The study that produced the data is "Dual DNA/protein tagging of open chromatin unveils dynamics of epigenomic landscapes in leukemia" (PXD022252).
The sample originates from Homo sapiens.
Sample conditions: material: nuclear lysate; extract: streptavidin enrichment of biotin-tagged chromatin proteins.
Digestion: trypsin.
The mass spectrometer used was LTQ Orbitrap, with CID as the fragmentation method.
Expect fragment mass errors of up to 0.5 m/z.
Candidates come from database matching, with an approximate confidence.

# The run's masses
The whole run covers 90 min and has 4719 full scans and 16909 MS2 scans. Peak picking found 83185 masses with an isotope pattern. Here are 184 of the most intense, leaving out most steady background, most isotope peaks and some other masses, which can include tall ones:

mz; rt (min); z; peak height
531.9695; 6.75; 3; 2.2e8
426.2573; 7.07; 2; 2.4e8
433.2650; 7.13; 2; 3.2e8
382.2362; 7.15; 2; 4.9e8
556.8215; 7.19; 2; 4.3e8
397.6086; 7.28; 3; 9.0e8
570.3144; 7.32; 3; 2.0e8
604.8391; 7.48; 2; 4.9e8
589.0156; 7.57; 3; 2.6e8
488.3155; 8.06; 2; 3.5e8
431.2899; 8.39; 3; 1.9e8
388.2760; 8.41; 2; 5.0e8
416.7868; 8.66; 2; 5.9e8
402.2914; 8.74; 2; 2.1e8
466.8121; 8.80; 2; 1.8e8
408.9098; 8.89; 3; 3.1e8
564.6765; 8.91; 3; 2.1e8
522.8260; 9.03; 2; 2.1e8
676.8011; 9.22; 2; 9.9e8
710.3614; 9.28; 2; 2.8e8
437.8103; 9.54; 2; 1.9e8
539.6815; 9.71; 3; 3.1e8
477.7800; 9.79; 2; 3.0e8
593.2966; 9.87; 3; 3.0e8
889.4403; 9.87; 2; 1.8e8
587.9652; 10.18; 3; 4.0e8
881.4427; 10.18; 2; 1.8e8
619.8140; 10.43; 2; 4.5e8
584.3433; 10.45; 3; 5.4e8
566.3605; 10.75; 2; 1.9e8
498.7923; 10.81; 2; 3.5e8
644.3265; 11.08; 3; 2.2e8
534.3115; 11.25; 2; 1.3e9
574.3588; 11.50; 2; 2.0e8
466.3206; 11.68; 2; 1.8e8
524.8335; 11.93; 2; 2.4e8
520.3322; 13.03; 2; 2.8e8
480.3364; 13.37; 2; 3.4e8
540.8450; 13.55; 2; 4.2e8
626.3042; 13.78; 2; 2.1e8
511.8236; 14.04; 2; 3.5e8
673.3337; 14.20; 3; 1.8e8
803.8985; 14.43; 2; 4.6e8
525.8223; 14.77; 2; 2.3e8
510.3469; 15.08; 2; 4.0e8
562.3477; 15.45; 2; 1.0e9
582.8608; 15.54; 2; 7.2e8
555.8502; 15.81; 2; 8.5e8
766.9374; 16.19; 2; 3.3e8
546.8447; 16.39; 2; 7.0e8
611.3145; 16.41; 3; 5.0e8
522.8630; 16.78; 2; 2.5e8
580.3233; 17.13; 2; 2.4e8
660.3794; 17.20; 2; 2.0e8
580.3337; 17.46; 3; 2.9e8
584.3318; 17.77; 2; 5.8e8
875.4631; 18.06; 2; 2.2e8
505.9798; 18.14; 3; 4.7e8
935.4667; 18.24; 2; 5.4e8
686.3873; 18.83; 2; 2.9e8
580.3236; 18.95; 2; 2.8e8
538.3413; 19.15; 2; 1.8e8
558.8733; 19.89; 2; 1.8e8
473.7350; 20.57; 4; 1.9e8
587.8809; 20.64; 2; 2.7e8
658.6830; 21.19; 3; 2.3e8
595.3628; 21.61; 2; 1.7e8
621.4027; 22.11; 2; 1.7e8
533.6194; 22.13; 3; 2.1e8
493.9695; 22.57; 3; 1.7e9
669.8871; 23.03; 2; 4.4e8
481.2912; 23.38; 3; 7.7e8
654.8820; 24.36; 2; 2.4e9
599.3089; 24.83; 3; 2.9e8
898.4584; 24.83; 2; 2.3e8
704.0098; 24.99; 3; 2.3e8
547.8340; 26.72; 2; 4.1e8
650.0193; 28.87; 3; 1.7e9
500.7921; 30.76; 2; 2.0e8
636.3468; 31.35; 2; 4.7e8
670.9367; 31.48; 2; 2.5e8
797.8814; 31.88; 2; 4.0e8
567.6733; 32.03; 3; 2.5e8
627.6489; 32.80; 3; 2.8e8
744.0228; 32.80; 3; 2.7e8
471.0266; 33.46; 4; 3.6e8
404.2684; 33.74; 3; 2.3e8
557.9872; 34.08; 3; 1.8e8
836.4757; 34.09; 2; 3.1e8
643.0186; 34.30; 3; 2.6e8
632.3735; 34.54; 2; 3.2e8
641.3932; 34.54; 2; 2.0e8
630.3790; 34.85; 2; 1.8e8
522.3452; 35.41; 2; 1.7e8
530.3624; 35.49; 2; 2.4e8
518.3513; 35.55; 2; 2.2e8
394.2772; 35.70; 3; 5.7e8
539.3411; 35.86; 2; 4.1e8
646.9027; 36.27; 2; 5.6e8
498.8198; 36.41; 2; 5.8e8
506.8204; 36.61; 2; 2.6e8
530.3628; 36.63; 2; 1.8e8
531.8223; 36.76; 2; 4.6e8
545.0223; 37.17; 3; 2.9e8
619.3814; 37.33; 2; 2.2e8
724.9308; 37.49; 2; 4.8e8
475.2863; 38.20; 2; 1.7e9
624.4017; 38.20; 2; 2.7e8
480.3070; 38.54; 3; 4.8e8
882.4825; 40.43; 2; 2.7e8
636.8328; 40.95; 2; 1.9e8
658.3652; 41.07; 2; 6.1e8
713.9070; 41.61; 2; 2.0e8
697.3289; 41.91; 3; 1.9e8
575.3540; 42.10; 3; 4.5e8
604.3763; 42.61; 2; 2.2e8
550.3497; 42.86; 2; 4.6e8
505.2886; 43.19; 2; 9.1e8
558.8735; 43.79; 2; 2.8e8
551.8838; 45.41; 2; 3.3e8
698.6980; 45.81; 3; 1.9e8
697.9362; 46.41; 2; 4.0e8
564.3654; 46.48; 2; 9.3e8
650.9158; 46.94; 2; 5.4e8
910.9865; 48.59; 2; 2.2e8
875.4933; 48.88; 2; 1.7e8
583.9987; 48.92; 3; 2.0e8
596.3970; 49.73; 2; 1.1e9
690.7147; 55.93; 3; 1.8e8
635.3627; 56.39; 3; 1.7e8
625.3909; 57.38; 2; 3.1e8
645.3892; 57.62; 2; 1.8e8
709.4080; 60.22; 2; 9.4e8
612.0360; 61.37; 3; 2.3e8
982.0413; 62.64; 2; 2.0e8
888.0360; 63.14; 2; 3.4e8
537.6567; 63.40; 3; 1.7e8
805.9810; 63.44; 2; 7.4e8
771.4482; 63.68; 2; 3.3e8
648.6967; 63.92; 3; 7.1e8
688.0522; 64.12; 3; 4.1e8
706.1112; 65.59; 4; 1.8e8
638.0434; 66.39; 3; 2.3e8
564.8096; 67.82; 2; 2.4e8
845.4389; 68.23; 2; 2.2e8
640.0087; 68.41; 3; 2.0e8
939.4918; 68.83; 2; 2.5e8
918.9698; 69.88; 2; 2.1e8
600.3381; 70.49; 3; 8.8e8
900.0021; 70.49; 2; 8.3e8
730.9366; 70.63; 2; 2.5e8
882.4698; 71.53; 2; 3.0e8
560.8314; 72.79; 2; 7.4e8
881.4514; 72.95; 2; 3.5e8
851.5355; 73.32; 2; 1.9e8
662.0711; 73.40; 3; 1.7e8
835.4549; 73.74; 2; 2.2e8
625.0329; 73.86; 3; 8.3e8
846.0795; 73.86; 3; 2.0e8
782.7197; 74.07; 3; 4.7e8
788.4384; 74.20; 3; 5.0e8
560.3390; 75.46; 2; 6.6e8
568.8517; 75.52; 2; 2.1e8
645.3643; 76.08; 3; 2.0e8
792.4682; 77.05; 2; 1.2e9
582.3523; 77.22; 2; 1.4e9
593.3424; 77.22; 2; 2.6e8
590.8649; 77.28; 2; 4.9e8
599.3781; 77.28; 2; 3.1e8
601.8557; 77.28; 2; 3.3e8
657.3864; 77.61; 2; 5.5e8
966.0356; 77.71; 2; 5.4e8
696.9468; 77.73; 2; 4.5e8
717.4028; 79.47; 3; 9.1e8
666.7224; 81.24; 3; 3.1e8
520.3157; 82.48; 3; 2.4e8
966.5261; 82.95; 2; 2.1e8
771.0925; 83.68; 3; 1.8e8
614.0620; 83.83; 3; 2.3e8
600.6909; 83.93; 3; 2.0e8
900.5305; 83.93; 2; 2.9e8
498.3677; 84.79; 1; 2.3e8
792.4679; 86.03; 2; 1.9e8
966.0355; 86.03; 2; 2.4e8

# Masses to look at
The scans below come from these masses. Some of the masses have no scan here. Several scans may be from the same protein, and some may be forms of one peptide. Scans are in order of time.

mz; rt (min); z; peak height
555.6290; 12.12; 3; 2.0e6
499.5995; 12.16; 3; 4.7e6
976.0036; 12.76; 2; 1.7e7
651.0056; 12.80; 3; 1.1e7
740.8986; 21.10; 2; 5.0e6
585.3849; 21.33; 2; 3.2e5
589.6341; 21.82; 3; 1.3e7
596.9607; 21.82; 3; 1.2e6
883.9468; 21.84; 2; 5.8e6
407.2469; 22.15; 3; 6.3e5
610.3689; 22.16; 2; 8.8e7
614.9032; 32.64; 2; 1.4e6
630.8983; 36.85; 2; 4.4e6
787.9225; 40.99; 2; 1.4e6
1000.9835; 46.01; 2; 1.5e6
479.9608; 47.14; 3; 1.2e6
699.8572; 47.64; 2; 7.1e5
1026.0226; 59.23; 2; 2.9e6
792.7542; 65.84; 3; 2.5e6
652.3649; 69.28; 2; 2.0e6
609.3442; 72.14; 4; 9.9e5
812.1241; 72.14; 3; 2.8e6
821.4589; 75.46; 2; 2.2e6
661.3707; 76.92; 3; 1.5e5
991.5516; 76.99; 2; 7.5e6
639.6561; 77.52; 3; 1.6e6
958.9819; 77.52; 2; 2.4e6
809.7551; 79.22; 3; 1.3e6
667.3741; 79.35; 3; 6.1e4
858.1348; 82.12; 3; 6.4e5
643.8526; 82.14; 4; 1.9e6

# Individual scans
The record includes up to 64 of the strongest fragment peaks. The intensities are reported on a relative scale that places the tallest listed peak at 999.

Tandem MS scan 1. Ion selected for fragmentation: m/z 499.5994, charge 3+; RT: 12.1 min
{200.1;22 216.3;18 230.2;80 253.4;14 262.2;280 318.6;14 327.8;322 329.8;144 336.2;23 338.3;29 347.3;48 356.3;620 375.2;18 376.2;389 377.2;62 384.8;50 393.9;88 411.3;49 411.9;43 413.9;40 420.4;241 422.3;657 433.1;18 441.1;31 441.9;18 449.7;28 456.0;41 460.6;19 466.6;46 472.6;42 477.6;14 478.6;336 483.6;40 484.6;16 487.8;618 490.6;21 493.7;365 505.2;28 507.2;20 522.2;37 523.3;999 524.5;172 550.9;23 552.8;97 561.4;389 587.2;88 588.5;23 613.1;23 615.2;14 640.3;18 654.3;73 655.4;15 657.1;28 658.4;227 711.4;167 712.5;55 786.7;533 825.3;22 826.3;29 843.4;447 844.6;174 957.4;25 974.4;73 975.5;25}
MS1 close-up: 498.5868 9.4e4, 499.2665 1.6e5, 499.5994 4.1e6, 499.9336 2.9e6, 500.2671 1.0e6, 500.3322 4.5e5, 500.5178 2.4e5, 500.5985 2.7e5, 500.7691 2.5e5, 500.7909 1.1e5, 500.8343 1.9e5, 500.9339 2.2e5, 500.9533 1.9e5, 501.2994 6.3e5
Assignment: [TMT6plex]-VEEAQGMM[Oxidation]K[TMT6plex], almost certain, 99%
Peak identities: [(262.2, "y2++"), (327.8, "y3++"), (329.8, "b4++"), (356.3, "y4++"), (376.2, "y1"), (377.2, "y1 M+1"), (393.9, "b5++"), (420.4, "y5++"), (422.3, "b6++"), (487.8, "b7++"), (493.7, "precursor-H2O+++"), (523.3, "y2"), (524.5, "y2 M+1"), (561.4, "b8++"), (587.2, "b3"), (654.3, "y3"), (655.4, "y3 M+1"), (658.4, "b4"), (711.4, "y4"), (712.5, "y4 M+1"), (843.4, "b6"), (974.4, "b7"), (975.5, "b7 M+1")]

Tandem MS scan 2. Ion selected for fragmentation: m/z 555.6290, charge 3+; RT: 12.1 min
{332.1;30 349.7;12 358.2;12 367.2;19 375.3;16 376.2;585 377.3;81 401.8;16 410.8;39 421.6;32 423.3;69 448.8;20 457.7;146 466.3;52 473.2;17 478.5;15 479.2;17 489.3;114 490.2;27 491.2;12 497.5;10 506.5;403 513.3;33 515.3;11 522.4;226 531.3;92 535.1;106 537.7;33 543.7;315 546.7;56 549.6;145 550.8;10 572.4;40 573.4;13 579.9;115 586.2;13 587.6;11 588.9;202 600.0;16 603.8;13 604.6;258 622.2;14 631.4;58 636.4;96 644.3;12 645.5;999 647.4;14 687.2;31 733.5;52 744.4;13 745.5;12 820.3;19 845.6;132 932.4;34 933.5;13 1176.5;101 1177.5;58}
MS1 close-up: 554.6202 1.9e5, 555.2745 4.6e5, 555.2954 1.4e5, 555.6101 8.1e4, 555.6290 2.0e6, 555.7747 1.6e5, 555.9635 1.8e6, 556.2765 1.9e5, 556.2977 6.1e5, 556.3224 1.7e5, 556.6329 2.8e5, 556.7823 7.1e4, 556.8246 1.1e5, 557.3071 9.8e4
Assignment: [TMT6plex]-NEVN[Deamidated]GTSEDIK[TMT6plex], more likely than not, 80%; else [TMT6plex]-N[Deamidated]EVNGTSEDIK[TMT6plex], less likely, 10%
The fragments leave the site open.
Peak identities (first sequence): [(376.2, "y1"), (377.3, "y1 M+1"), (410.8, "y5++"), (423.3, "b6++"), (457.7, "b7-H2O++"), (489.3, "y2"), (490.2, "y2 M+1"), (522.4, "b8-H2O++"), (531.3, "b8++"), (549.6, "precursor-H2O+++"), (572.4, "b3"), (573.4, "b3 M+1"), (579.9, "b9-H2O++"), (588.9, "b9++"), (604.6, "y3"), (636.4, "b10-H2O++"), (645.5, "b10++"), (687.2, "b4"), (733.5, "y4"), (845.6, "b6"), (932.4, "b7"), (933.5, "b7 M+1"), (1176.5, "b9"), (1177.5, "b9 M+1")]

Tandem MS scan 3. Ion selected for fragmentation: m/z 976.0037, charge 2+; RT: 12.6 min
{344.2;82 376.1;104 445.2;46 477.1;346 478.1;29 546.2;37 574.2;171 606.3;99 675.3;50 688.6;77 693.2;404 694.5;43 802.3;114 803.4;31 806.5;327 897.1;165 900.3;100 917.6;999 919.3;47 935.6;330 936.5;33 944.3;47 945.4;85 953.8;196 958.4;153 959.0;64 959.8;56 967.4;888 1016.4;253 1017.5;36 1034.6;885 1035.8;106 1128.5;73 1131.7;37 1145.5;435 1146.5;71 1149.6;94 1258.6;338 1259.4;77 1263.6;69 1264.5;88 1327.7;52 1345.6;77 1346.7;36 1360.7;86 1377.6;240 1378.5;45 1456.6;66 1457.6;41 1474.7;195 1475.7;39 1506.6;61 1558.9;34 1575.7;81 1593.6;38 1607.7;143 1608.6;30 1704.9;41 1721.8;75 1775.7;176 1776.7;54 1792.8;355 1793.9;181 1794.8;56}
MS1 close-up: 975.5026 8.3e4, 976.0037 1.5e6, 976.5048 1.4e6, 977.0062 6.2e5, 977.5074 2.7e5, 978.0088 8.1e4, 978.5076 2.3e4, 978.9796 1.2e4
Assignment: [TMT6plex]-NTENNDVEISETK[TMT6plex], almost certain, 99%
Peak identities: [(344.2, "b1"), (376.1, "y1"), (445.2, "b2"), (477.1, "y2"), (478.1, "y2 M+1"), (546.2, "a3"), (574.2, "b3"), (606.3, "y3"), (675.3, "y4-H2O"), (693.2, "y4"), (802.3, "b5"), (803.4, "b5 M+1"), (806.5, "y5"), (900.3, "b6-NH3"), (917.6, "b6"), (935.6, "y6"), (936.5, "y6 M+1"), (967.4, "precursor-H2O++"), (1016.4, "b7"), (1034.6, "y7"), (1035.8, "y7 M+1"), (1128.5, "b8-NH3"), (1131.7, "y8-H2O"), (1145.5, "b8"), (1146.5, "b8 M+1"), (1149.6, "y8"), (1258.6, "b9"), (1259.4, "b9 M+1"), (1263.6, "y9"), (1327.7, "b10-H2O"), (1345.6, "b10"), (1346.7, "b10 M+1"), (1360.7, "y10-NH3"), (1377.6, "y10"), (1378.5, "y10 M+1"), (1456.6, "b11-H2O"), (1474.7, "b11"), (1475.7, "b11 M+1"), (1506.6, "y11"), (1575.7, "b12"), (1607.7, "y12"), (1608.6, "y12 M+1")]

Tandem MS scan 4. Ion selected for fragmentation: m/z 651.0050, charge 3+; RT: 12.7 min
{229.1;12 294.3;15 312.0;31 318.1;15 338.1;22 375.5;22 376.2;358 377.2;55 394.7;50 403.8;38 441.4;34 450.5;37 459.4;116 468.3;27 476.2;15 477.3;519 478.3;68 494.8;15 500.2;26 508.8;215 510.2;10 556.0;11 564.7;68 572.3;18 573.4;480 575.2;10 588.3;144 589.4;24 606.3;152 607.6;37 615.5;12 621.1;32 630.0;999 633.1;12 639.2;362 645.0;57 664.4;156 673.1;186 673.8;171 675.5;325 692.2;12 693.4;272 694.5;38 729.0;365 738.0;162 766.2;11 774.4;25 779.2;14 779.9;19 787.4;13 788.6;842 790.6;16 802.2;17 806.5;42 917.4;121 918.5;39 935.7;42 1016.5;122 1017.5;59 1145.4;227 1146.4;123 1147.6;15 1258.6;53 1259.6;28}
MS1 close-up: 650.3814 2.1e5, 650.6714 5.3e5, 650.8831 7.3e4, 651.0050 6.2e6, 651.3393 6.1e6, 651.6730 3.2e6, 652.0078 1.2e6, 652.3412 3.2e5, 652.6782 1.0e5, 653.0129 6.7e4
Same neutral mass as scan 3, in a different charge state and at about the same time. Shared peaks include scan 3's b7, b8, b9, y1, y2, y3, y4 and y5.
Assignment: [TMT6plex]-NTENNDVEISETK[TMT6plex], almost certain, 99%
Peak identities: [(376.2, "y1"), (377.2, "y1 M+1"), (403.8, "y5++"), (468.3, "y6++"), (477.3, "y2"), (478.3, "y2 M+1"), (508.8, "b7++ or y7-H2O++"), (573.4, "b8++"), (588.3, "y3-H2O"), (606.3, "y3"), (630.0, "b9++"), (645.0, "precursor-H2O+++"), (664.4, "b10-H2O++"), (673.1, "b10++"), (693.4, "y4"), (694.5, "y4 M+1"), (729.0, "b11-H2O++"), (738.0, "b11++"), (774.4, "a5"), (788.6, "b12++"), (806.5, "y5"), (917.4, "b6"), (1016.5, "b7"), (1145.4, "b8"), (1146.4, "b8 M+1"), (1258.6, "b9"), (1259.6, "b9 M+1")]

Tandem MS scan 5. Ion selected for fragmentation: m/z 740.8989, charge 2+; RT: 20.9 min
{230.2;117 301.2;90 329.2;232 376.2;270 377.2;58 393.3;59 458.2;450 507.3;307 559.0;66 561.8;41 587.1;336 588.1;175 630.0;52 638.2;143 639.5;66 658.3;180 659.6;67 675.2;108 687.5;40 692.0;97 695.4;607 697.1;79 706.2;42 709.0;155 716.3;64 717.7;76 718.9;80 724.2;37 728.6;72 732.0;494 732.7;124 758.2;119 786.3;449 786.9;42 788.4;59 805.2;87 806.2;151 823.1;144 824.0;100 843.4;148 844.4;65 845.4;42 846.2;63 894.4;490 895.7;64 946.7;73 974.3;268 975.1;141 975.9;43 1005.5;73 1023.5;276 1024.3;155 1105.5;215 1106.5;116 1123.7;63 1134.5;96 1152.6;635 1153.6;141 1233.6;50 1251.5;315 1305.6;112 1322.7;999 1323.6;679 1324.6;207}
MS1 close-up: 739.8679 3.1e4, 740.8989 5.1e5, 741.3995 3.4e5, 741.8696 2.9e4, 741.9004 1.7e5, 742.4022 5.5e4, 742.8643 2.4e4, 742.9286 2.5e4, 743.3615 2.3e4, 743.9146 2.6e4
Against scan 1, this peptide measures about 15.99 Da lighter. The peaks in common include that scan's b3, b4, b6, b7 and y1. Moved by the same mass: that scan's y2 to 507.3, y3 to 638.2, y4 to 695.4.
Assignment: [TMT6plex]-VEEAQGMMK[TMT6plex], almost certain, 99%
Peak identities: [(301.2, "a1"), (329.2, "b1"), (376.2, "y1"), (377.2, "y1 M+1"), (458.2, "b2"), (507.3, "y2"), (587.1, "b3"), (638.2, "y3"), (658.3, "b4"), (695.4, "y4"), (732.0, "precursor-H2O++"), (786.3, "b5"), (843.4, "b6"), (844.4, "b6 M+1"), (894.4, "y6"), (974.3, "b7"), (1005.5, "y7-H2O"), (1023.5, "y7"), (1105.5, "b8"), (1106.5, "b8 M+1"), (1134.5, "y8-H2O"), (1152.6, "y8"), (1153.6, "y8 M+1")]

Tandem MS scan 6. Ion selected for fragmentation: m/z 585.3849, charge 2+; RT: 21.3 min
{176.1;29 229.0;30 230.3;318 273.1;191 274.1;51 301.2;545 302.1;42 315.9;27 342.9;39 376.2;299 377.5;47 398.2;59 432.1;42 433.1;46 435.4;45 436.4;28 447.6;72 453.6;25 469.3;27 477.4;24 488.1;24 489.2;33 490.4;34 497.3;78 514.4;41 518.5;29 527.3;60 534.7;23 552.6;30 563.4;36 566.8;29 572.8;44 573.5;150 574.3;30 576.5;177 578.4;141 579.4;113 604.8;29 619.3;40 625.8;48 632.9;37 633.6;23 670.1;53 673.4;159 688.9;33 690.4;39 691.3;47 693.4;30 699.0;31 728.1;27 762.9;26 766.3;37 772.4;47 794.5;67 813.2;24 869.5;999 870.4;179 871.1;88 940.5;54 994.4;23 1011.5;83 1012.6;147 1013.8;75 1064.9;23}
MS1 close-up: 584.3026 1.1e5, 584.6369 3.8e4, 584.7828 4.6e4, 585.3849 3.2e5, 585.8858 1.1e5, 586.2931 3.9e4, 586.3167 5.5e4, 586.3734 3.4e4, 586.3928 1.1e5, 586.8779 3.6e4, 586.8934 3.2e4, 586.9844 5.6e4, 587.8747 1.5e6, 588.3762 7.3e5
Assignment: [TMT6plex]-APVSPLK[TMT6plex], highly likely, 90%
Peak identities: [(273.1, "a1"), (301.2, "b1"), (376.2, "y1"), (398.2, "b2"), (469.3, "a3"), (489.2, "y2"), (497.3, "b3"), (576.5, "precursor-H2O++"), (673.4, "y4"), (794.5, "b6"), (869.5, "y6"), (870.4, "y6 M+1")]

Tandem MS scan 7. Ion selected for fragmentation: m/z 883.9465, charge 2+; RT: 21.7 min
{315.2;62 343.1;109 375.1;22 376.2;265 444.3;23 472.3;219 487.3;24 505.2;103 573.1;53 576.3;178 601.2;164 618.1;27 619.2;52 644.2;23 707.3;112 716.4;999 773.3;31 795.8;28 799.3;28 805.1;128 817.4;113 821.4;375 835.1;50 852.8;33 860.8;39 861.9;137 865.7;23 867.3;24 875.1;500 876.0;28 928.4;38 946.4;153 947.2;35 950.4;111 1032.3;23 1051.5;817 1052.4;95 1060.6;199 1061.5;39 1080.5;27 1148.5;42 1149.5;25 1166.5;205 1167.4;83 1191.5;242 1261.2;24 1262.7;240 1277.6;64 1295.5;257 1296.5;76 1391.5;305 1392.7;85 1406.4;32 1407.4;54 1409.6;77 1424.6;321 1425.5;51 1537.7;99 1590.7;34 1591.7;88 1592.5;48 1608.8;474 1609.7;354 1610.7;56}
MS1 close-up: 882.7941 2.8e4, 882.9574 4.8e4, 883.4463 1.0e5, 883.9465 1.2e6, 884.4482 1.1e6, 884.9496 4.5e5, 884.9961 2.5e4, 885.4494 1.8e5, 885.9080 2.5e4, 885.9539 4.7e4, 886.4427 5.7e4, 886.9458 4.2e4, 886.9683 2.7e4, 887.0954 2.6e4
Assignment: [TMT6plex]-IEEDTENMAEK[TMT6plex], almost certain, 99%
Peak identities: [(315.2, "a1"), (343.1, "b1"), (376.2, "y1"), (444.3, "a2"), (472.3, "b2"), (487.3, "y2-H2O"), (505.2, "y2"), (576.3, "y3"), (601.2, "b3"), (707.3, "y4"), (716.4, "b4"), (799.3, "b5-H2O"), (817.4, "b5"), (821.4, "y5"), (875.1, "precursor-H2O++"), (928.4, "b6-H2O"), (946.4, "b6"), (950.4, "y6"), (1051.5, "y7"), (1052.4, "y7 M+1"), (1060.6, "b7"), (1061.5, "b7 M+1"), (1148.5, "y8-H2O"), (1166.5, "y8"), (1167.4, "y8 M+1"), (1191.5, "b8"), (1262.7, "b9"), (1277.6, "y9-H2O"), (1295.5, "y9"), (1296.5, "y9 M+1"), (1391.5, "b10"), (1392.7, "b10 M+1"), (1424.6, "y10"), (1425.5, "y10 M+1")]

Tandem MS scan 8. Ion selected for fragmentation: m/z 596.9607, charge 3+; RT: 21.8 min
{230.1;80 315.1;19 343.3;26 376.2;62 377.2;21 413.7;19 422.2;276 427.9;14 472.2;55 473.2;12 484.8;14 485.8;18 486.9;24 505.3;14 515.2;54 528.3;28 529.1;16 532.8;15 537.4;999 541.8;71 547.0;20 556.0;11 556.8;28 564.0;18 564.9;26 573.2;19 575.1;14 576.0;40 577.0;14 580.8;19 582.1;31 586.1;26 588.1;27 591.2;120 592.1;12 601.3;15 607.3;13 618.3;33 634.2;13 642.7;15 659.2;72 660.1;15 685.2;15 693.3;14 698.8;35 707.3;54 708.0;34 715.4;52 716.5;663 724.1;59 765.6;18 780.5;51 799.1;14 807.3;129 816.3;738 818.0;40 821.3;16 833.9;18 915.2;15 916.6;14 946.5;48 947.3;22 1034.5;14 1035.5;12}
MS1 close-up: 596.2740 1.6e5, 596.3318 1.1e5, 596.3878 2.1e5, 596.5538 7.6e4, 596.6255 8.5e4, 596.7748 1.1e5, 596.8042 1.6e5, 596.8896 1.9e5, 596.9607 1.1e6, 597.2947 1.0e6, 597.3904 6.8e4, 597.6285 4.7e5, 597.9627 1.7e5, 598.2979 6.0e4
Against scan 7, this peptide measures about 21.98 Da heavier. Shared peaks include scan 7's b1, b2, y1 and y4.
Assignment: [TMT6plex]-IEEDTENMAEK[TMT6plex], carrying a sodium ion in place of a proton (+21.982 Da) at an undetermined site, highly likely, 90%
Peak identities: [(343.3, "b1"), (376.2, "y1"), (377.2, "y1 M+1"), (472.2, "b2"), (473.2, "b2 M+1"), (486.9, "y6++"), (528.3, "y7-H2O++"), (537.4, "y7++"), (541.8, "b7++"), (591.2, "precursor-H2O+++"), (659.2, "y9++"), (707.3, "y4")]

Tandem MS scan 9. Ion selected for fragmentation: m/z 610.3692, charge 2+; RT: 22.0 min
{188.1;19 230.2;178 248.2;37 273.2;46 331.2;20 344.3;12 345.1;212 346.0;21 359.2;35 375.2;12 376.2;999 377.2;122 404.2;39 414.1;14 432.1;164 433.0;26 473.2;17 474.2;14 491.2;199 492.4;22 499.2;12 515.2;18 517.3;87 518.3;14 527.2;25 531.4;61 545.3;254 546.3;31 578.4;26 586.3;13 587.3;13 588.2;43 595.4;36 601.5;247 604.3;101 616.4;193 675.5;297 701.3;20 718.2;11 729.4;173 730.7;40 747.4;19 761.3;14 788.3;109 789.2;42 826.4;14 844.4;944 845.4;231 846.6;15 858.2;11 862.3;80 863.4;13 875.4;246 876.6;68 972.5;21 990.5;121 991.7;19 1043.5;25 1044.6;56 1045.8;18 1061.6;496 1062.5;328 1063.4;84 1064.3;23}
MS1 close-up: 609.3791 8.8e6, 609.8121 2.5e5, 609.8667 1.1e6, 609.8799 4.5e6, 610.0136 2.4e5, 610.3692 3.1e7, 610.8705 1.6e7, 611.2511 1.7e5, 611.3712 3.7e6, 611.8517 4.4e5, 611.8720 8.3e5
Assignment: [TMT6plex]-DSLALDK[TMT6plex], almost certain, 99%
Peak identities: [(345.1, "b1"), (359.2, "y1-NH3"), (376.2, "y1"), (377.2, "y1 M+1"), (404.2, "a2"), (432.1, "b2"), (433.0, "b2 M+1"), (491.2, "y2"), (492.4, "y2 M+1"), (517.3, "a3"), (527.2, "b3-H2O"), (545.3, "b3"), (546.3, "b3 M+1"), (601.5, "precursor-H2O++"), (604.3, "y3"), (616.4, "b4"), (675.5, "y4"), (729.4, "b5"), (788.3, "y5"), (789.2, "y5 M+1"), (844.4, "b6"), (845.4, "b6 M+1"), (875.4, "y6"), (876.6, "y6 M+1")]

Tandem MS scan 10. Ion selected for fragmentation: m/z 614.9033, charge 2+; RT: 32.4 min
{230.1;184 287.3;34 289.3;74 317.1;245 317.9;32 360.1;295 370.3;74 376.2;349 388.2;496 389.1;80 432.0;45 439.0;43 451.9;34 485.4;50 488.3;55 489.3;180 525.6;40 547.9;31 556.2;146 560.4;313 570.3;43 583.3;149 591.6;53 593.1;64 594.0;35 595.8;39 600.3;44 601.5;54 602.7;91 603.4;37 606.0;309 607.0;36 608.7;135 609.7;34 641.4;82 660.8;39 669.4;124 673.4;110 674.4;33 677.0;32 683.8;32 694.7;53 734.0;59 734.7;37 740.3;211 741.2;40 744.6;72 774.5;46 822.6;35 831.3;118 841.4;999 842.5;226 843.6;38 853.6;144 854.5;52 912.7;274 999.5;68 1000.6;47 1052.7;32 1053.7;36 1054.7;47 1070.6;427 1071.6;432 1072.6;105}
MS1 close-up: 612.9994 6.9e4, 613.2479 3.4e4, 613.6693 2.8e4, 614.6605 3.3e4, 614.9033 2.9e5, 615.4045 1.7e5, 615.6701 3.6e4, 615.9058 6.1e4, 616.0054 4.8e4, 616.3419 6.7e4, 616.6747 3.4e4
Assignment: [TMT6plex]-SAPALALK[TMT6plex], almost certain, 99%
Peak identities: [(317.1, "b1"), (360.1, "a2"), (370.3, "b2-H2O"), (376.2, "y1"), (388.2, "b2"), (389.1, "b2 M+1"), (485.4, "b3"), (489.3, "y2"), (556.2, "b4"), (560.4, "y3"), (606.0, "precursor-H2O++"), (641.4, "a5"), (669.4, "b5"), (673.4, "y4"), (674.4, "y4 M+1"), (740.3, "b6"), (741.2, "b6 M+1"), (744.6, "y5"), (841.4, "y6"), (842.5, "y6 M+1"), (853.6, "b7"), (854.5, "b7 M+1"), (912.7, "y7")]

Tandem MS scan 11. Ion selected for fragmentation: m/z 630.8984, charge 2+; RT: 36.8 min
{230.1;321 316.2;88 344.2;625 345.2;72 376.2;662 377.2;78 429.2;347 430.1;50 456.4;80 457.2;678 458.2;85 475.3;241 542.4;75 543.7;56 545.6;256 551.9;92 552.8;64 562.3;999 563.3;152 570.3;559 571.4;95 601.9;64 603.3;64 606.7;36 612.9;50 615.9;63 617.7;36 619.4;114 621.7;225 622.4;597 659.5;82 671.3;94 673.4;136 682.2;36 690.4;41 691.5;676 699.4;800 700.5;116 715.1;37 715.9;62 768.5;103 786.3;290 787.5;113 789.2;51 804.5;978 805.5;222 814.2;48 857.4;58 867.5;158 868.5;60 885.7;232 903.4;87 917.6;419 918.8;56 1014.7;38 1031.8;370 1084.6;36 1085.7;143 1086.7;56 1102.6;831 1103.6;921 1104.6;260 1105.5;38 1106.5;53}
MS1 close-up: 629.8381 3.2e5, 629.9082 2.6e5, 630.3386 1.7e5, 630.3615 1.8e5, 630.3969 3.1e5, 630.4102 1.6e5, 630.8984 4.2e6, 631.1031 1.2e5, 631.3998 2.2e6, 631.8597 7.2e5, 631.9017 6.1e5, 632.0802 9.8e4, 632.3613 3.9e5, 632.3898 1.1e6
Assignment: [TMT6plex]-NILESVK[TMT6plex], almost certain, 99%
Peak identities: [(316.2, "a1"), (344.2, "b1"), (376.2, "y1"), (377.2, "y1 M+1"), (429.2, "a2"), (457.2, "b2"), (458.2, "b2 M+1"), (475.3, "y2"), (542.4, "a3"), (562.3, "y3"), (563.3, "y3 M+1"), (570.3, "b3"), (571.4, "b3 M+1"), (621.7, "precursor-H2O++"), (673.4, "y4-H2O"), (691.5, "y4"), (699.4, "b4"), (700.5, "b4 M+1"), (768.5, "b5-H2O"), (786.3, "b5"), (787.5, "b5 M+1"), (804.5, "y5"), (805.5, "y5 M+1"), (857.4, "a6"), (867.5, "b6-H2O"), (917.6, "y6")]

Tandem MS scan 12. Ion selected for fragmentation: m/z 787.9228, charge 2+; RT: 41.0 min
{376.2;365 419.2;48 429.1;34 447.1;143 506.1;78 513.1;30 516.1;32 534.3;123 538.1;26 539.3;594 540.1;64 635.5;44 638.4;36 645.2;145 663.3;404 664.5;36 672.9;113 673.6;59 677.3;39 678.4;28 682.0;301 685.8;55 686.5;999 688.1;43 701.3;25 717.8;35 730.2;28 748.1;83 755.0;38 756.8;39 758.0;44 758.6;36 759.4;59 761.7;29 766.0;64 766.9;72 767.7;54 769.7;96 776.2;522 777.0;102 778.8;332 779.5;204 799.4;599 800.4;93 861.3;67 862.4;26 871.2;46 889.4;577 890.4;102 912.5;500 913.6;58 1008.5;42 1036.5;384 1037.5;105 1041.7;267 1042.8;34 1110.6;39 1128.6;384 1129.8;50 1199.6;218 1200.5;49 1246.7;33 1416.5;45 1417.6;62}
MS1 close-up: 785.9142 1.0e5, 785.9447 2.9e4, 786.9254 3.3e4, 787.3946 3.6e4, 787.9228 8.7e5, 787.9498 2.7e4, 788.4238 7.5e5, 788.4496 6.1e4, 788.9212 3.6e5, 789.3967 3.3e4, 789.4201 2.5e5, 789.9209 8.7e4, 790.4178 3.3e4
Assignment: unidentified

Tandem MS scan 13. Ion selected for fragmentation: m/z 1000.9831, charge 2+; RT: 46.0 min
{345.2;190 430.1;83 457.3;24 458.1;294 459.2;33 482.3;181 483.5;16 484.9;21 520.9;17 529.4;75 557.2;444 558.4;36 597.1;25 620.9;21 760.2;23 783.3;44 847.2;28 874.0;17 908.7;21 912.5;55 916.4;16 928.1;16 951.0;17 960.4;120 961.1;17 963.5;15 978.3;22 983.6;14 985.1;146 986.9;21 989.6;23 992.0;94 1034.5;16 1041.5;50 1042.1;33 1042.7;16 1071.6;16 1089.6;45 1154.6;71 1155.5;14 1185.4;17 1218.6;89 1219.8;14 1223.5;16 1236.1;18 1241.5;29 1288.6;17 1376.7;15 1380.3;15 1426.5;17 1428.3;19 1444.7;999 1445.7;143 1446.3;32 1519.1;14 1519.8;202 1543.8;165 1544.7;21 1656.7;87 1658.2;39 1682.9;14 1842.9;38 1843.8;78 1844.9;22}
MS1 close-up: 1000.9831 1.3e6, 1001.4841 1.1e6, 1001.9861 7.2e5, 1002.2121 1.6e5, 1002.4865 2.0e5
Assignment: [TMT6plex]-DIVPEEELSYDYSGR, almost certain, 99%
Peak identities: [(345.2, "b1"), (430.1, "a2"), (458.1, "b2"), (459.2, "b2 M+1"), (482.3, "y4"), (529.4, "a3"), (557.2, "b3"), (558.4, "b3 M+1"), (597.1, "y5"), (760.2, "y6"), (783.3, "b5"), (847.2, "y7"), (912.5, "b6"), (960.4, "y8"), (992.0, "precursor-H2O++"), (1041.5, "b7"), (1089.6, "y9"), (1154.6, "b8"), (1155.5, "b8 M+1"), (1218.6, "y10"), (1241.5, "b9"), (1444.7, "y12"), (1445.7, "y12 M+1"), (1519.8, "b11"), (1543.8, "y13"), (1544.7, "y13 M+1"), (1656.7, "y14"), (1682.9, "b12")]

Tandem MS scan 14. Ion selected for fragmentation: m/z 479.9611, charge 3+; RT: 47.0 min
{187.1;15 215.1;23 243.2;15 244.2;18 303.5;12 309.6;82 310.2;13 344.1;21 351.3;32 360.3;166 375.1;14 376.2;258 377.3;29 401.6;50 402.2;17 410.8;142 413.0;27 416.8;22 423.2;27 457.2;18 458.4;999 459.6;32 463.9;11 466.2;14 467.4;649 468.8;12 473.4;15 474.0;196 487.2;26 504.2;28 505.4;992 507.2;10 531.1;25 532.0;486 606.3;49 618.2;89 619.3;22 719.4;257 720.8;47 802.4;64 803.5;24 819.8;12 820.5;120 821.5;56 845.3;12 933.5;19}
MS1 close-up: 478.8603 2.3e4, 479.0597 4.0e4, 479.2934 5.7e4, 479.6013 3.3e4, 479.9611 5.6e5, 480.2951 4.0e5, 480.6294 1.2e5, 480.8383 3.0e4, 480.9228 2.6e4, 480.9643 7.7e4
Assignment: [TMT6plex]-QTFITLEK[TMT6plex], almost certain, 99%
Peak identities: [(309.6, "y3++"), (360.3, "y4++ or b4++"), (376.2, "y1"), (377.3, "y1 M+1"), (410.8, "b5++"), (416.8, "y5++"), (458.4, "b6-H2O++"), (467.4, "b6++"), (474.0, "precursor-H2O+++"), (487.2, "y2-H2O"), (505.4, "y2"), (532.0, "b7++"), (606.3, "b3"), (618.2, "y3"), (619.3, "y3 M+1"), (719.4, "y4 or b4"), (802.4, "b5-H2O"), (820.5, "b5"), (821.5, "b5 M+1"), (933.5, "b6")]

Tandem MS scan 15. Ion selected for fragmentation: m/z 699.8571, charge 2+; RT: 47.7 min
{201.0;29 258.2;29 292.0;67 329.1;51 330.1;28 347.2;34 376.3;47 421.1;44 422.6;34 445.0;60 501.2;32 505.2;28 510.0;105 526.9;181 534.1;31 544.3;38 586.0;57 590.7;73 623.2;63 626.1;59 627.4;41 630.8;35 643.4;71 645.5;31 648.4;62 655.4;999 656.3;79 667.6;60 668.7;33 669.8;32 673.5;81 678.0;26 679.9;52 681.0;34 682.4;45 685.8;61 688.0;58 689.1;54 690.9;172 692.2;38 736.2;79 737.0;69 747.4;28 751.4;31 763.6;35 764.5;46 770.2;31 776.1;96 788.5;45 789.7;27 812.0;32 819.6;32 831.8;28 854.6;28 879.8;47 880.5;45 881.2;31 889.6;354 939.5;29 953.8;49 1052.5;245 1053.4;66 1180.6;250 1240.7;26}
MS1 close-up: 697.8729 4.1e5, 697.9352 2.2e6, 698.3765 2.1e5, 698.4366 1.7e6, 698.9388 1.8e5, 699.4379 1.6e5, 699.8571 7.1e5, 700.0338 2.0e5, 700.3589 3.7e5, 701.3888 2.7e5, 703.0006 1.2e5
Assignment: [TMT6plex]-AEAFQLYQEA, almost certain, 99%
Peak identities: [(201.0, "y2-H2O"), (329.1, "y3-H2O"), (347.2, "y3"), (501.2, "b3"), (510.0, "y4"), (623.2, "y5"), (648.4, "b4"), (690.9, "precursor-H2O++"), (751.4, "y6"), (776.1, "b5"), (880.5, "y7-H2O"), (889.6, "b6"), (1052.5, "b7"), (1053.4, "b7 M+1"), (1180.6, "b8")]

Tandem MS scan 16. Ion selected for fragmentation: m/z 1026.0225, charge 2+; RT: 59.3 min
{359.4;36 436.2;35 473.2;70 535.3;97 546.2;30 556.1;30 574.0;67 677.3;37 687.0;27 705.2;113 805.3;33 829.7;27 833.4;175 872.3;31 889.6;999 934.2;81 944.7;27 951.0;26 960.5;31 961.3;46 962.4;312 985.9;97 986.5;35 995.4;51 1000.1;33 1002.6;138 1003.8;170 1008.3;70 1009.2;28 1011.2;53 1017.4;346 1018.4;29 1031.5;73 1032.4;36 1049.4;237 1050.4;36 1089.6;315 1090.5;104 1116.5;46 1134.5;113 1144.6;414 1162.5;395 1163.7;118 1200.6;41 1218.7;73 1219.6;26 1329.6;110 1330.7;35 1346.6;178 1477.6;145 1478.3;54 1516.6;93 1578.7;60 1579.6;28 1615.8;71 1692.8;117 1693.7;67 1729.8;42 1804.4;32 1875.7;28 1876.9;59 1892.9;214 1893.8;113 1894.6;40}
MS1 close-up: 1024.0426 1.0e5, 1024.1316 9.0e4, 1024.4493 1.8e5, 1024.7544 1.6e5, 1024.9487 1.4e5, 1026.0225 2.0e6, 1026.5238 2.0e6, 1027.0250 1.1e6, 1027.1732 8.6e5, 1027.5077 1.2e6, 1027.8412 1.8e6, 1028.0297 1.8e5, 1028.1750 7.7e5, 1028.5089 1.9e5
Assignment: [TMT6plex]-ENTMQESLPSGIVNFR, almost certain, 99%
Peak identities: [(436.2, "y3"), (473.2, "b2"), (535.3, "y4"), (546.2, "a3"), (677.3, "a4"), (705.2, "b4 or y6"), (805.3, "a5"), (833.4, "b5"), (889.6, "y8"), (962.4, "b6"), (1002.6, "y9"), (1017.4, "precursor-H2O++"), (1031.5, "b7-H2O"), (1049.4, "b7"), (1050.4, "b7 M+1"), (1089.6, "y10"), (1090.5, "y10 M+1"), (1134.5, "a8"), (1144.6, "b8-H2O"), (1162.5, "b8"), (1163.7, "b8 M+1"), (1200.6, "y11-H2O"), (1218.7, "y11"), (1219.6, "y11 M+1"), (1329.6, "b10-NH3 or y12-NH3"), (1346.6, "b10 or y12"), (1477.6, "y13"), (1516.6, "b12"), (1578.7, "y14"), (1579.6, "y14 M+1"), (1615.8, "b13"), (1692.8, "y15"), (1693.7, "y15 M+1"), (1729.8, "b14"), (1876.9, "b15")]

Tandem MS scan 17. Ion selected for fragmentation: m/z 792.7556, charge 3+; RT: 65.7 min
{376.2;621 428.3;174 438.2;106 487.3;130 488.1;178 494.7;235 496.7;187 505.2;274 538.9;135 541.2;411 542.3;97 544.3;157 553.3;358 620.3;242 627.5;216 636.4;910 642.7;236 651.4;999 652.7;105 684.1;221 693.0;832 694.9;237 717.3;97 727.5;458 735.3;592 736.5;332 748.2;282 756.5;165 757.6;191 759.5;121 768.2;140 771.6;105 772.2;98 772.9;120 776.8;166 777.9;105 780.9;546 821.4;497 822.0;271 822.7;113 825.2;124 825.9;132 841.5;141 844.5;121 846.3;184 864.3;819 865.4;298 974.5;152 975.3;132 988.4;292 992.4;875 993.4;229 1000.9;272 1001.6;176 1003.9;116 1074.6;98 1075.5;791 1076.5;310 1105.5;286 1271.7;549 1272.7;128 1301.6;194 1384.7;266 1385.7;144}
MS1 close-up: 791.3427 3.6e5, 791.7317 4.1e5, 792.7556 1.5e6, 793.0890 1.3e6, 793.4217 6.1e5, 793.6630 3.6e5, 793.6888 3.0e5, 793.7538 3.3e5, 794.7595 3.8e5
Assignment: [TMT6plex]-VVIWNM[Oxidation]SPVLQEDDEK[TMT6plex], almost certain, 99%
Peak identities: [(376.2, "y1"), (428.3, "b2"), (496.7, "y6++"), (505.2, "y2"), (541.2, "b3"), (542.3, "b3 M+1"), (553.3, "y7++"), (620.3, "y3"), (636.4, "b9++"), (651.4, "y9++"), (684.1, "b10-H2O++"), (693.0, "b10++"), (694.9, "y10++"), (717.3, "y4-H2O"), (727.5, "b4"), (735.3, "y4"), (759.5, "y11-H2O++"), (768.2, "y11++"), (821.4, "b12++"), (825.9, "y12++"), (841.5, "b5"), (846.3, "y5-H2O"), (864.3, "y5"), (865.4, "y5 M+1"), (988.4, "b6"), (992.4, "y6"), (993.4, "y6 M+1"), (1000.9, "b15++"), (1075.5, "b7"), (1076.5, "b7 M+1"), (1105.5, "y7"), (1271.7, "b9"), (1272.7, "b9 M+1"), (1301.6, "y9"), (1384.7, "b10"), (1385.7, "b10 M+1")]

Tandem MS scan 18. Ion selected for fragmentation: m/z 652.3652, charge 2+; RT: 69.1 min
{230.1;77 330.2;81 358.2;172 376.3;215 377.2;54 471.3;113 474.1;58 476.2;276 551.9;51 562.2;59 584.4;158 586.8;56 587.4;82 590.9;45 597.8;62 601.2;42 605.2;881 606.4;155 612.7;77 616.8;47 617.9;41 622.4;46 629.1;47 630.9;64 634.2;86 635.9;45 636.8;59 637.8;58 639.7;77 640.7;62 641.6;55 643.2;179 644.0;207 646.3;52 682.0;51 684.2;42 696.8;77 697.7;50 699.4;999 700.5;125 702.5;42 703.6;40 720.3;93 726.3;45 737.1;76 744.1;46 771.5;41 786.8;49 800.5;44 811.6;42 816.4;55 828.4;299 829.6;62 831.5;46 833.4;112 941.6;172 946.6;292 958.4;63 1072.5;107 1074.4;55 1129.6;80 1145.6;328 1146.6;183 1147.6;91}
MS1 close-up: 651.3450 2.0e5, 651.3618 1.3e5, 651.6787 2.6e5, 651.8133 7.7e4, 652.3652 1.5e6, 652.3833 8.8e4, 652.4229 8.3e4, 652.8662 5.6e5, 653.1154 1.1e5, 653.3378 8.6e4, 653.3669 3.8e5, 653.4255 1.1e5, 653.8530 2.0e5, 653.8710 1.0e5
Assignment: [TMT6plex]-QLLDELMGR, almost certain, 99%
Peak identities: [(330.2, "a1"), (358.2, "b1"), (471.3, "b2"), (476.2, "y4"), (584.4, "b3"), (605.2, "y5"), (606.4, "y5 M+1"), (643.2, "precursor-H2O++"), (699.4, "b4"), (700.5, "b4 M+1"), (720.3, "y6"), (800.5, "a5"), (816.4, "y7-NH3"), (828.4, "b5"), (829.6, "b5 M+1"), (833.4, "y7"), (941.6, "b6"), (946.6, "y8"), (1072.5, "b7"), (1129.6, "b8")]

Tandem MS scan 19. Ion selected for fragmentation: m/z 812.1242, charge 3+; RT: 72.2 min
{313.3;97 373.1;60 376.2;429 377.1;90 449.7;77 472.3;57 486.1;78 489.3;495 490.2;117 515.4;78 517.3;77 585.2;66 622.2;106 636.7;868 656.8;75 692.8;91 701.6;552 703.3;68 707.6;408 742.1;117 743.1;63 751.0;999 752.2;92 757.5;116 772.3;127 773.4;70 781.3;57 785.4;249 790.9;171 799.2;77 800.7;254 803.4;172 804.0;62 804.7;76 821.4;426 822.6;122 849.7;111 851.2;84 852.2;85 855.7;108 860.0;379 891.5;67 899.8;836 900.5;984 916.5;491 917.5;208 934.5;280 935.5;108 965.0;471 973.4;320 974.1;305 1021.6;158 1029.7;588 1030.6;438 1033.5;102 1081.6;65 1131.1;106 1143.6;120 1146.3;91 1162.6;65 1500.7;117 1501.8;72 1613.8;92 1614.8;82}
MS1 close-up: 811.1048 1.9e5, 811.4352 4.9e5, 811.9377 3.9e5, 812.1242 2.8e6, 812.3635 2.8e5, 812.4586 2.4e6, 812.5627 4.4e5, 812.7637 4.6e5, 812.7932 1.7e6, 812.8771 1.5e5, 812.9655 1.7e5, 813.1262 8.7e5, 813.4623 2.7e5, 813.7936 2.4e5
Assignment: [TMT6plex]-SLSNATIINEEVLNAM[Oxidation]LK[TMT6plex], almost certain, 99%
Peak identities: [(376.2, "y1"), (377.1, "y1 M+1"), (472.3, "y2-NH3"), (489.3, "y2"), (490.2, "y2 M+1"), (515.4, "b8++"), (636.7, "b10++"), (692.8, "b11-H2O++ or b11-NH3++"), (701.6, "b11++"), (703.3, "y10++"), (742.1, "b12-H2O++"), (751.0, "b12++"), (785.4, "b6-H2O"), (803.4, "b6"), (821.4, "y5"), (822.6, "y5 M+1"), (855.7, "b14-H2O++"), (899.8, "b15++"), (916.5, "b7"), (934.5, "y6"), (935.5, "y6 M+1"), (973.4, "b16++"), (1029.7, "b8 or b17++"), (1033.5, "y7"), (1143.6, "b9"), (1162.6, "y8"), (1500.7, "b12"), (1613.8, "b13"), (1614.8, "b13 M+1")]

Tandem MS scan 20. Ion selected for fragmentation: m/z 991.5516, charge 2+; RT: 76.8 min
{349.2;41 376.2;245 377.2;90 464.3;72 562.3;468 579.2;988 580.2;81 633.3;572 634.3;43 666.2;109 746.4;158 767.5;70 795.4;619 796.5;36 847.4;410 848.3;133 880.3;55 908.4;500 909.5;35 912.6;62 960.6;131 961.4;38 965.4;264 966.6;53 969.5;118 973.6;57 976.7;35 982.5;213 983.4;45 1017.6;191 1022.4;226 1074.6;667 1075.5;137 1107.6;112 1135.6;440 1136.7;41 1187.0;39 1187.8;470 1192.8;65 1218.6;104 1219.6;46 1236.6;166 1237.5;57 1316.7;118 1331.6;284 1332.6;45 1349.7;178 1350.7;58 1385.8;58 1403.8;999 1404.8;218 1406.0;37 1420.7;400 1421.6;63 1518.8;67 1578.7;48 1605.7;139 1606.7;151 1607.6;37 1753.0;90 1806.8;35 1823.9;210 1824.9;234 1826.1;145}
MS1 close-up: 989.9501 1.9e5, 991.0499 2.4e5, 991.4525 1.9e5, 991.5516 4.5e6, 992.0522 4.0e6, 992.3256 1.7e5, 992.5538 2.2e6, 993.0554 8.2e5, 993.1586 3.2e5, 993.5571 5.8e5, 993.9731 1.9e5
Assignment: [TMT6plex]-FSDSEIGGITIAWK[TMT6plex], almost certain, 99%
Peak identities: [(349.2, "a1"), (376.2, "y1"), (464.3, "b2"), (562.3, "y2"), (579.2, "b3"), (580.2, "b3 M+1"), (633.3, "y3"), (634.3, "y3 M+1"), (666.2, "b4"), (746.4, "y4"), (795.4, "b5"), (796.5, "b5 M+1"), (847.4, "y5"), (848.3, "y5 M+1"), (880.3, "a6"), (908.4, "b6"), (909.5, "b6 M+1"), (960.6, "y6"), (961.4, "y6 M+1"), (965.4, "b7"), (966.6, "b7 M+1"), (982.5, "precursor-H2O++"), (1017.6, "y7"), (1022.4, "b8"), (1074.6, "y8"), (1075.5, "y8 M+1"), (1107.6, "a9"), (1135.6, "b9"), (1136.7, "b9 M+1"), (1187.8, "y9"), (1218.6, "b10-H2O"), (1236.6, "b10"), (1237.5, "b10 M+1"), (1316.7, "y10"), (1331.6, "b11-H2O"), (1332.6, "b11-H2O M+1"), (1349.7, "b11"), (1350.7, "b11 M+1"), (1385.8, "y11-H2O"), (1403.8, "y11"), (1404.8, "y11 M+1"), (1420.7, "b12"), (1421.6, "b12 M+1"), (1518.8, "y12"), (1578.7, "a13"), (1605.7, "y13"), (1606.7, "b13"), (1607.6, "b13 M+1")]

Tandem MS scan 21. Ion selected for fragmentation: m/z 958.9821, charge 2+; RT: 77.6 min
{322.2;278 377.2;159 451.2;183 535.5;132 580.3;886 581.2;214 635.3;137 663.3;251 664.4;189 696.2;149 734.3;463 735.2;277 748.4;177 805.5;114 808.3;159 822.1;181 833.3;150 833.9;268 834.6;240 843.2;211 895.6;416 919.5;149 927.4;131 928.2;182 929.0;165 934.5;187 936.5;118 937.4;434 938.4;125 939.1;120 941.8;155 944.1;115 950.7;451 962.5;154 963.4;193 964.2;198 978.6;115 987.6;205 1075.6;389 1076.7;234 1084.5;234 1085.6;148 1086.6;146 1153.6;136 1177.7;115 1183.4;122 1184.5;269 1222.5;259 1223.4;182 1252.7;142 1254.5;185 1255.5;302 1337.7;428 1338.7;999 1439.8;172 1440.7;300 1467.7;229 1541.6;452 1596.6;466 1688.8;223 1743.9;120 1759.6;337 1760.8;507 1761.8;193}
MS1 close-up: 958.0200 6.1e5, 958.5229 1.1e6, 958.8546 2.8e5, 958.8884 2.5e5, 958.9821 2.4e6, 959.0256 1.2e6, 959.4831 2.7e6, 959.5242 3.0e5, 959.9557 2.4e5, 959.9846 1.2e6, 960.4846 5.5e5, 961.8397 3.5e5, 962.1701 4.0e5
Assignment: [TMT6plex]-FTGQAVELFDEEFR, almost certain, 99%
Peak identities: [(322.2, "y2"), (377.2, "b1"), (451.2, "y3"), (535.5, "b3"), (580.3, "y4"), (581.2, "y4 M+1"), (635.3, "a4"), (663.3, "b4"), (734.3, "b5"), (735.2, "b5 M+1"), (805.5, "a6"), (833.3, "b6"), (934.5, "a7"), (962.5, "b7"), (1075.6, "b8"), (1076.7, "b8 M+1"), (1084.5, "y8"), (1085.6, "y8 M+1"), (1183.4, "y9"), (1222.5, "b9"), (1223.4, "b9 M+1"), (1254.5, "y10"), (1337.7, "b10"), (1439.8, "y12")]

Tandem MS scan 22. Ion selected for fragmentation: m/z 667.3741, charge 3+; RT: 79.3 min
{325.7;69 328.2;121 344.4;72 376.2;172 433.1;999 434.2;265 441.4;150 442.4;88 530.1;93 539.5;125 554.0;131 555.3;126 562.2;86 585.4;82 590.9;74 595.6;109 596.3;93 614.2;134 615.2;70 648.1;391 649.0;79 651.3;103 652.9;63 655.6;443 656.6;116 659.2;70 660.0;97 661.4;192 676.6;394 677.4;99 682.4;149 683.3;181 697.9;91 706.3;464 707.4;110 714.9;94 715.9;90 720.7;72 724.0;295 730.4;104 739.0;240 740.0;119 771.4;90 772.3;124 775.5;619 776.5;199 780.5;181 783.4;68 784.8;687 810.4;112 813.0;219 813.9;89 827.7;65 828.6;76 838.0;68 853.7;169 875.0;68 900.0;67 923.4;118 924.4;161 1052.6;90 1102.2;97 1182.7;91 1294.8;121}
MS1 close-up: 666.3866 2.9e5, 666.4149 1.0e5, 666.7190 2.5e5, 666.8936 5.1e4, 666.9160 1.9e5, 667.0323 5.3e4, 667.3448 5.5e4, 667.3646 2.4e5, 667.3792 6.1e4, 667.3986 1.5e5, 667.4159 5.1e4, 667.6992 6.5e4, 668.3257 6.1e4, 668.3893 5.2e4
Assignment: IDVLLQQIEELGSEGK[TMT6plex], almost certain, 99%
Peak identities: [(328.2, "b3"), (376.2, "y1"), (433.1, "y2"), (434.2, "y2 M+1"), (441.4, "b4"), (539.5, "y8++"), (562.2, "y3"), (596.3, "y9++"), (648.1, "b11++"), (660.0, "y10++"), (661.4, "precursor-H2O+++"), (676.6, "b12++"), (682.4, "b6"), (706.3, "y5"), (707.4, "y5 M+1"), (724.0, "y11++"), (775.5, "b14-H2O++"), (780.5, "y12++"), (784.8, "b14++"), (810.4, "b7"), (813.0, "b15++"), (923.4, "b8"), (1052.6, "b9"), (1294.8, "b11")]

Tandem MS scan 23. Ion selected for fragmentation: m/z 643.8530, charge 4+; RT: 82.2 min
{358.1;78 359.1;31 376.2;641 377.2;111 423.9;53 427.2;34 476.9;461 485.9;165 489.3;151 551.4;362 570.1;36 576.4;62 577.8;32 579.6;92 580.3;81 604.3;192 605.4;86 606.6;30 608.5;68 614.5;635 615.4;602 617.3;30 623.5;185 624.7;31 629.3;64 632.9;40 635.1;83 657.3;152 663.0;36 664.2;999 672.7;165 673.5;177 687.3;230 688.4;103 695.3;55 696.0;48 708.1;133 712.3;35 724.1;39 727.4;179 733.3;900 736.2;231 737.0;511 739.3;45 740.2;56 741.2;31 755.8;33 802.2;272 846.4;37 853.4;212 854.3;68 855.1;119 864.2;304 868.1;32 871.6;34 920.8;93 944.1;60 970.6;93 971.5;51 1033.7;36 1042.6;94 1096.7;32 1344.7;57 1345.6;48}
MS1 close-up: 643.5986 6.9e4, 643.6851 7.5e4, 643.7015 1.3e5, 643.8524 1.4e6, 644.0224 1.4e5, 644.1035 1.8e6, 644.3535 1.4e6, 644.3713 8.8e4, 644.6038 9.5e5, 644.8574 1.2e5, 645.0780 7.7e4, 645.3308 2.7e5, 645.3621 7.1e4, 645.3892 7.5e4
Assignment: [TMT6plex]-EQSLPSVMGSVPEGVLEDIK[TMT6plex], almost certain, 99%
Peak identities: [(358.1, "y1-H2O"), (376.2, "y1"), (377.2, "y1 M+1"), (485.9, "b7++"), (489.3, "y2"), (551.4, "b8++"), (604.3, "y3"), (605.4, "y3 M+1"), (614.5, "b10-H2O++"), (623.5, "b10++"), (664.2, "y10++"), (672.7, "b11++"), (687.3, "b4"), (688.4, "b4 M+1"), (708.1, "y11++"), (712.3, "b12-H2O++"), (727.4, "y12-H2O++"), (733.3, "y4"), (736.2, "y12++"), (802.2, "y13++"), (846.4, "y5"), (853.4, "b6-H2O"), (855.1, "b15-H2O++"), (864.2, "b15++"), (920.8, "b16++"), (970.6, "b7"), (971.5, "b7 M+1"), (1042.6, "b18++"), (1344.7, "b11"), (1345.6, "b11 M+1")]

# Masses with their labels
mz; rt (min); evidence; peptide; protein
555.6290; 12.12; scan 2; [TMT6plex]-NEVN[Deamidated]GTSEDIK[TMT6plex] (site uncertain); LUC7L3
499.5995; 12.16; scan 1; [TMT6plex]-VEEAQGMM[Oxidation]K[TMT6plex]; LUC7L3
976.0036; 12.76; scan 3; [TMT6plex]-NTENNDVEISETK[TMT6plex]; RIF1
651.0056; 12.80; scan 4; [TMT6plex]-NTENNDVEISETK[TMT6plex]; RIF1
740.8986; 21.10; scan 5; [TMT6plex]-VEEAQGMMK[TMT6plex]; LUC7L3
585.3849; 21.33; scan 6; [TMT6plex]-APVSPLK[TMT6plex]; RPS6KB2
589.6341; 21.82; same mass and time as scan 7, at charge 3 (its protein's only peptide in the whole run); [TMT6plex]-IEEDTENMAEK[TMT6plex]; VPS37B (rests on one peptide)
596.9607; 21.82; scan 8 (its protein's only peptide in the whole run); [TMT6plex]-IEEDTENMAEK[TMT6plex] plus a sodium ion in place of a proton (+21.982 Da), site not determined; VPS37B (rests on one peptide)
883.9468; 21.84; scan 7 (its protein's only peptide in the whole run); [TMT6plex]-IEEDTENMAEK[TMT6plex]; VPS37B (rests on one peptide)
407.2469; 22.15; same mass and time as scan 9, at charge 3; [TMT6plex]-DSLALDK[TMT6plex]; ZC3H13
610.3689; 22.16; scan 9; [TMT6plex]-DSLALDK[TMT6plex]; ZC3H13
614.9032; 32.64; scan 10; [TMT6plex]-SAPALALK[TMT6plex]; HIRA
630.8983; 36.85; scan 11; [TMT6plex]-NILESVK[TMT6plex]; RPS6KB2
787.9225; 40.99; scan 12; unknown; -
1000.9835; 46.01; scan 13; [TMT6plex]-DIVPEEELSYDYSGR; SETMAR
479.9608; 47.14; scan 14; [TMT6plex]-QTFITLEK[TMT6plex]; RIF1
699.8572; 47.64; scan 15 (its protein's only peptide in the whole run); [TMT6plex]-AEAFQLYQEA; FLOT1 (rests on one peptide)
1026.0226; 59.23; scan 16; [TMT6plex]-ENTMQESLPSGIVNFR; RIF1
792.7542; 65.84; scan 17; [TMT6plex]-VVIWNM[Oxidation]SPVLQEDDEK[TMT6plex]; HIRA
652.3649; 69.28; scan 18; [TMT6plex]-QLLDELMGR; LUC7L3
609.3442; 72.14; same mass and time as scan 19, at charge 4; [TMT6plex]-SLSNATIINEEVLNAM[Oxidation]LK[TMT6plex]; SRP54
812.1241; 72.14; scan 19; [TMT6plex]-SLSNATIINEEVLNAM[Oxidation]LK[TMT6plex]; SRP54
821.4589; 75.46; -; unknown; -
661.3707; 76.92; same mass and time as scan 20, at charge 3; [TMT6plex]-FSDSEIGGITIAWK[TMT6plex]; STAT5A (or a close relative)
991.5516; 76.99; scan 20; [TMT6plex]-FSDSEIGGITIAWK[TMT6plex]; STAT5A (or a close relative)
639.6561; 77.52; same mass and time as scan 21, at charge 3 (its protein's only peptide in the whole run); [TMT6plex]-FTGQAVELFDEEFR; FAM83A (rests on one peptide)
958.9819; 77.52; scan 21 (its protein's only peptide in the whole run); [TMT6plex]-FTGQAVELFDEEFR; FAM83A (rests on one peptide)
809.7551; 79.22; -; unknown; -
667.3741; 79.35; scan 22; IDVLLQQIEELGSEGK[TMT6plex]; LUC7L3
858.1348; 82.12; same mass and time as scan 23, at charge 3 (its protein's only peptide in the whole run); [TMT6plex]-EQSLPSVMGSVPEGVLEDIK[TMT6plex]; ACTR10 (rests on one peptide)
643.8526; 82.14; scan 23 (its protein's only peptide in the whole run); [TMT6plex]-EQSLPSVMGSVPEGVLEDIK[TMT6plex]; ACTR10 (rests on one peptide)

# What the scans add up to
- Scans 1, 2, 5, 18 and 22: 4 peptides of Luc7-like protein 3 (LUC7L3, O95232). These scans cover residues 6-14, 136-160 and 414-424 of its 432 residues.
- Scans 3, 4, 14 and 16: 3 peptides of Telomere-associated protein RIF1 (RIF1, Q5UIP0). These scans cover residues 1219-1226, 1751-1763 and 1820-1835 of its 2472 residues.
- Scans 6 and 11: 2 peptides of Ribosomal protein S6 kinase beta-2 (RPS6KB2, Q9UBS0). These scans cover residues 121-127 and 420-426 of its 482 residues.
- Scans 10 and 17: 2 peptides of Protein HIRA (HIRA, P54198). These scans cover residues 40-55 and 675-682 of its 1017 residues.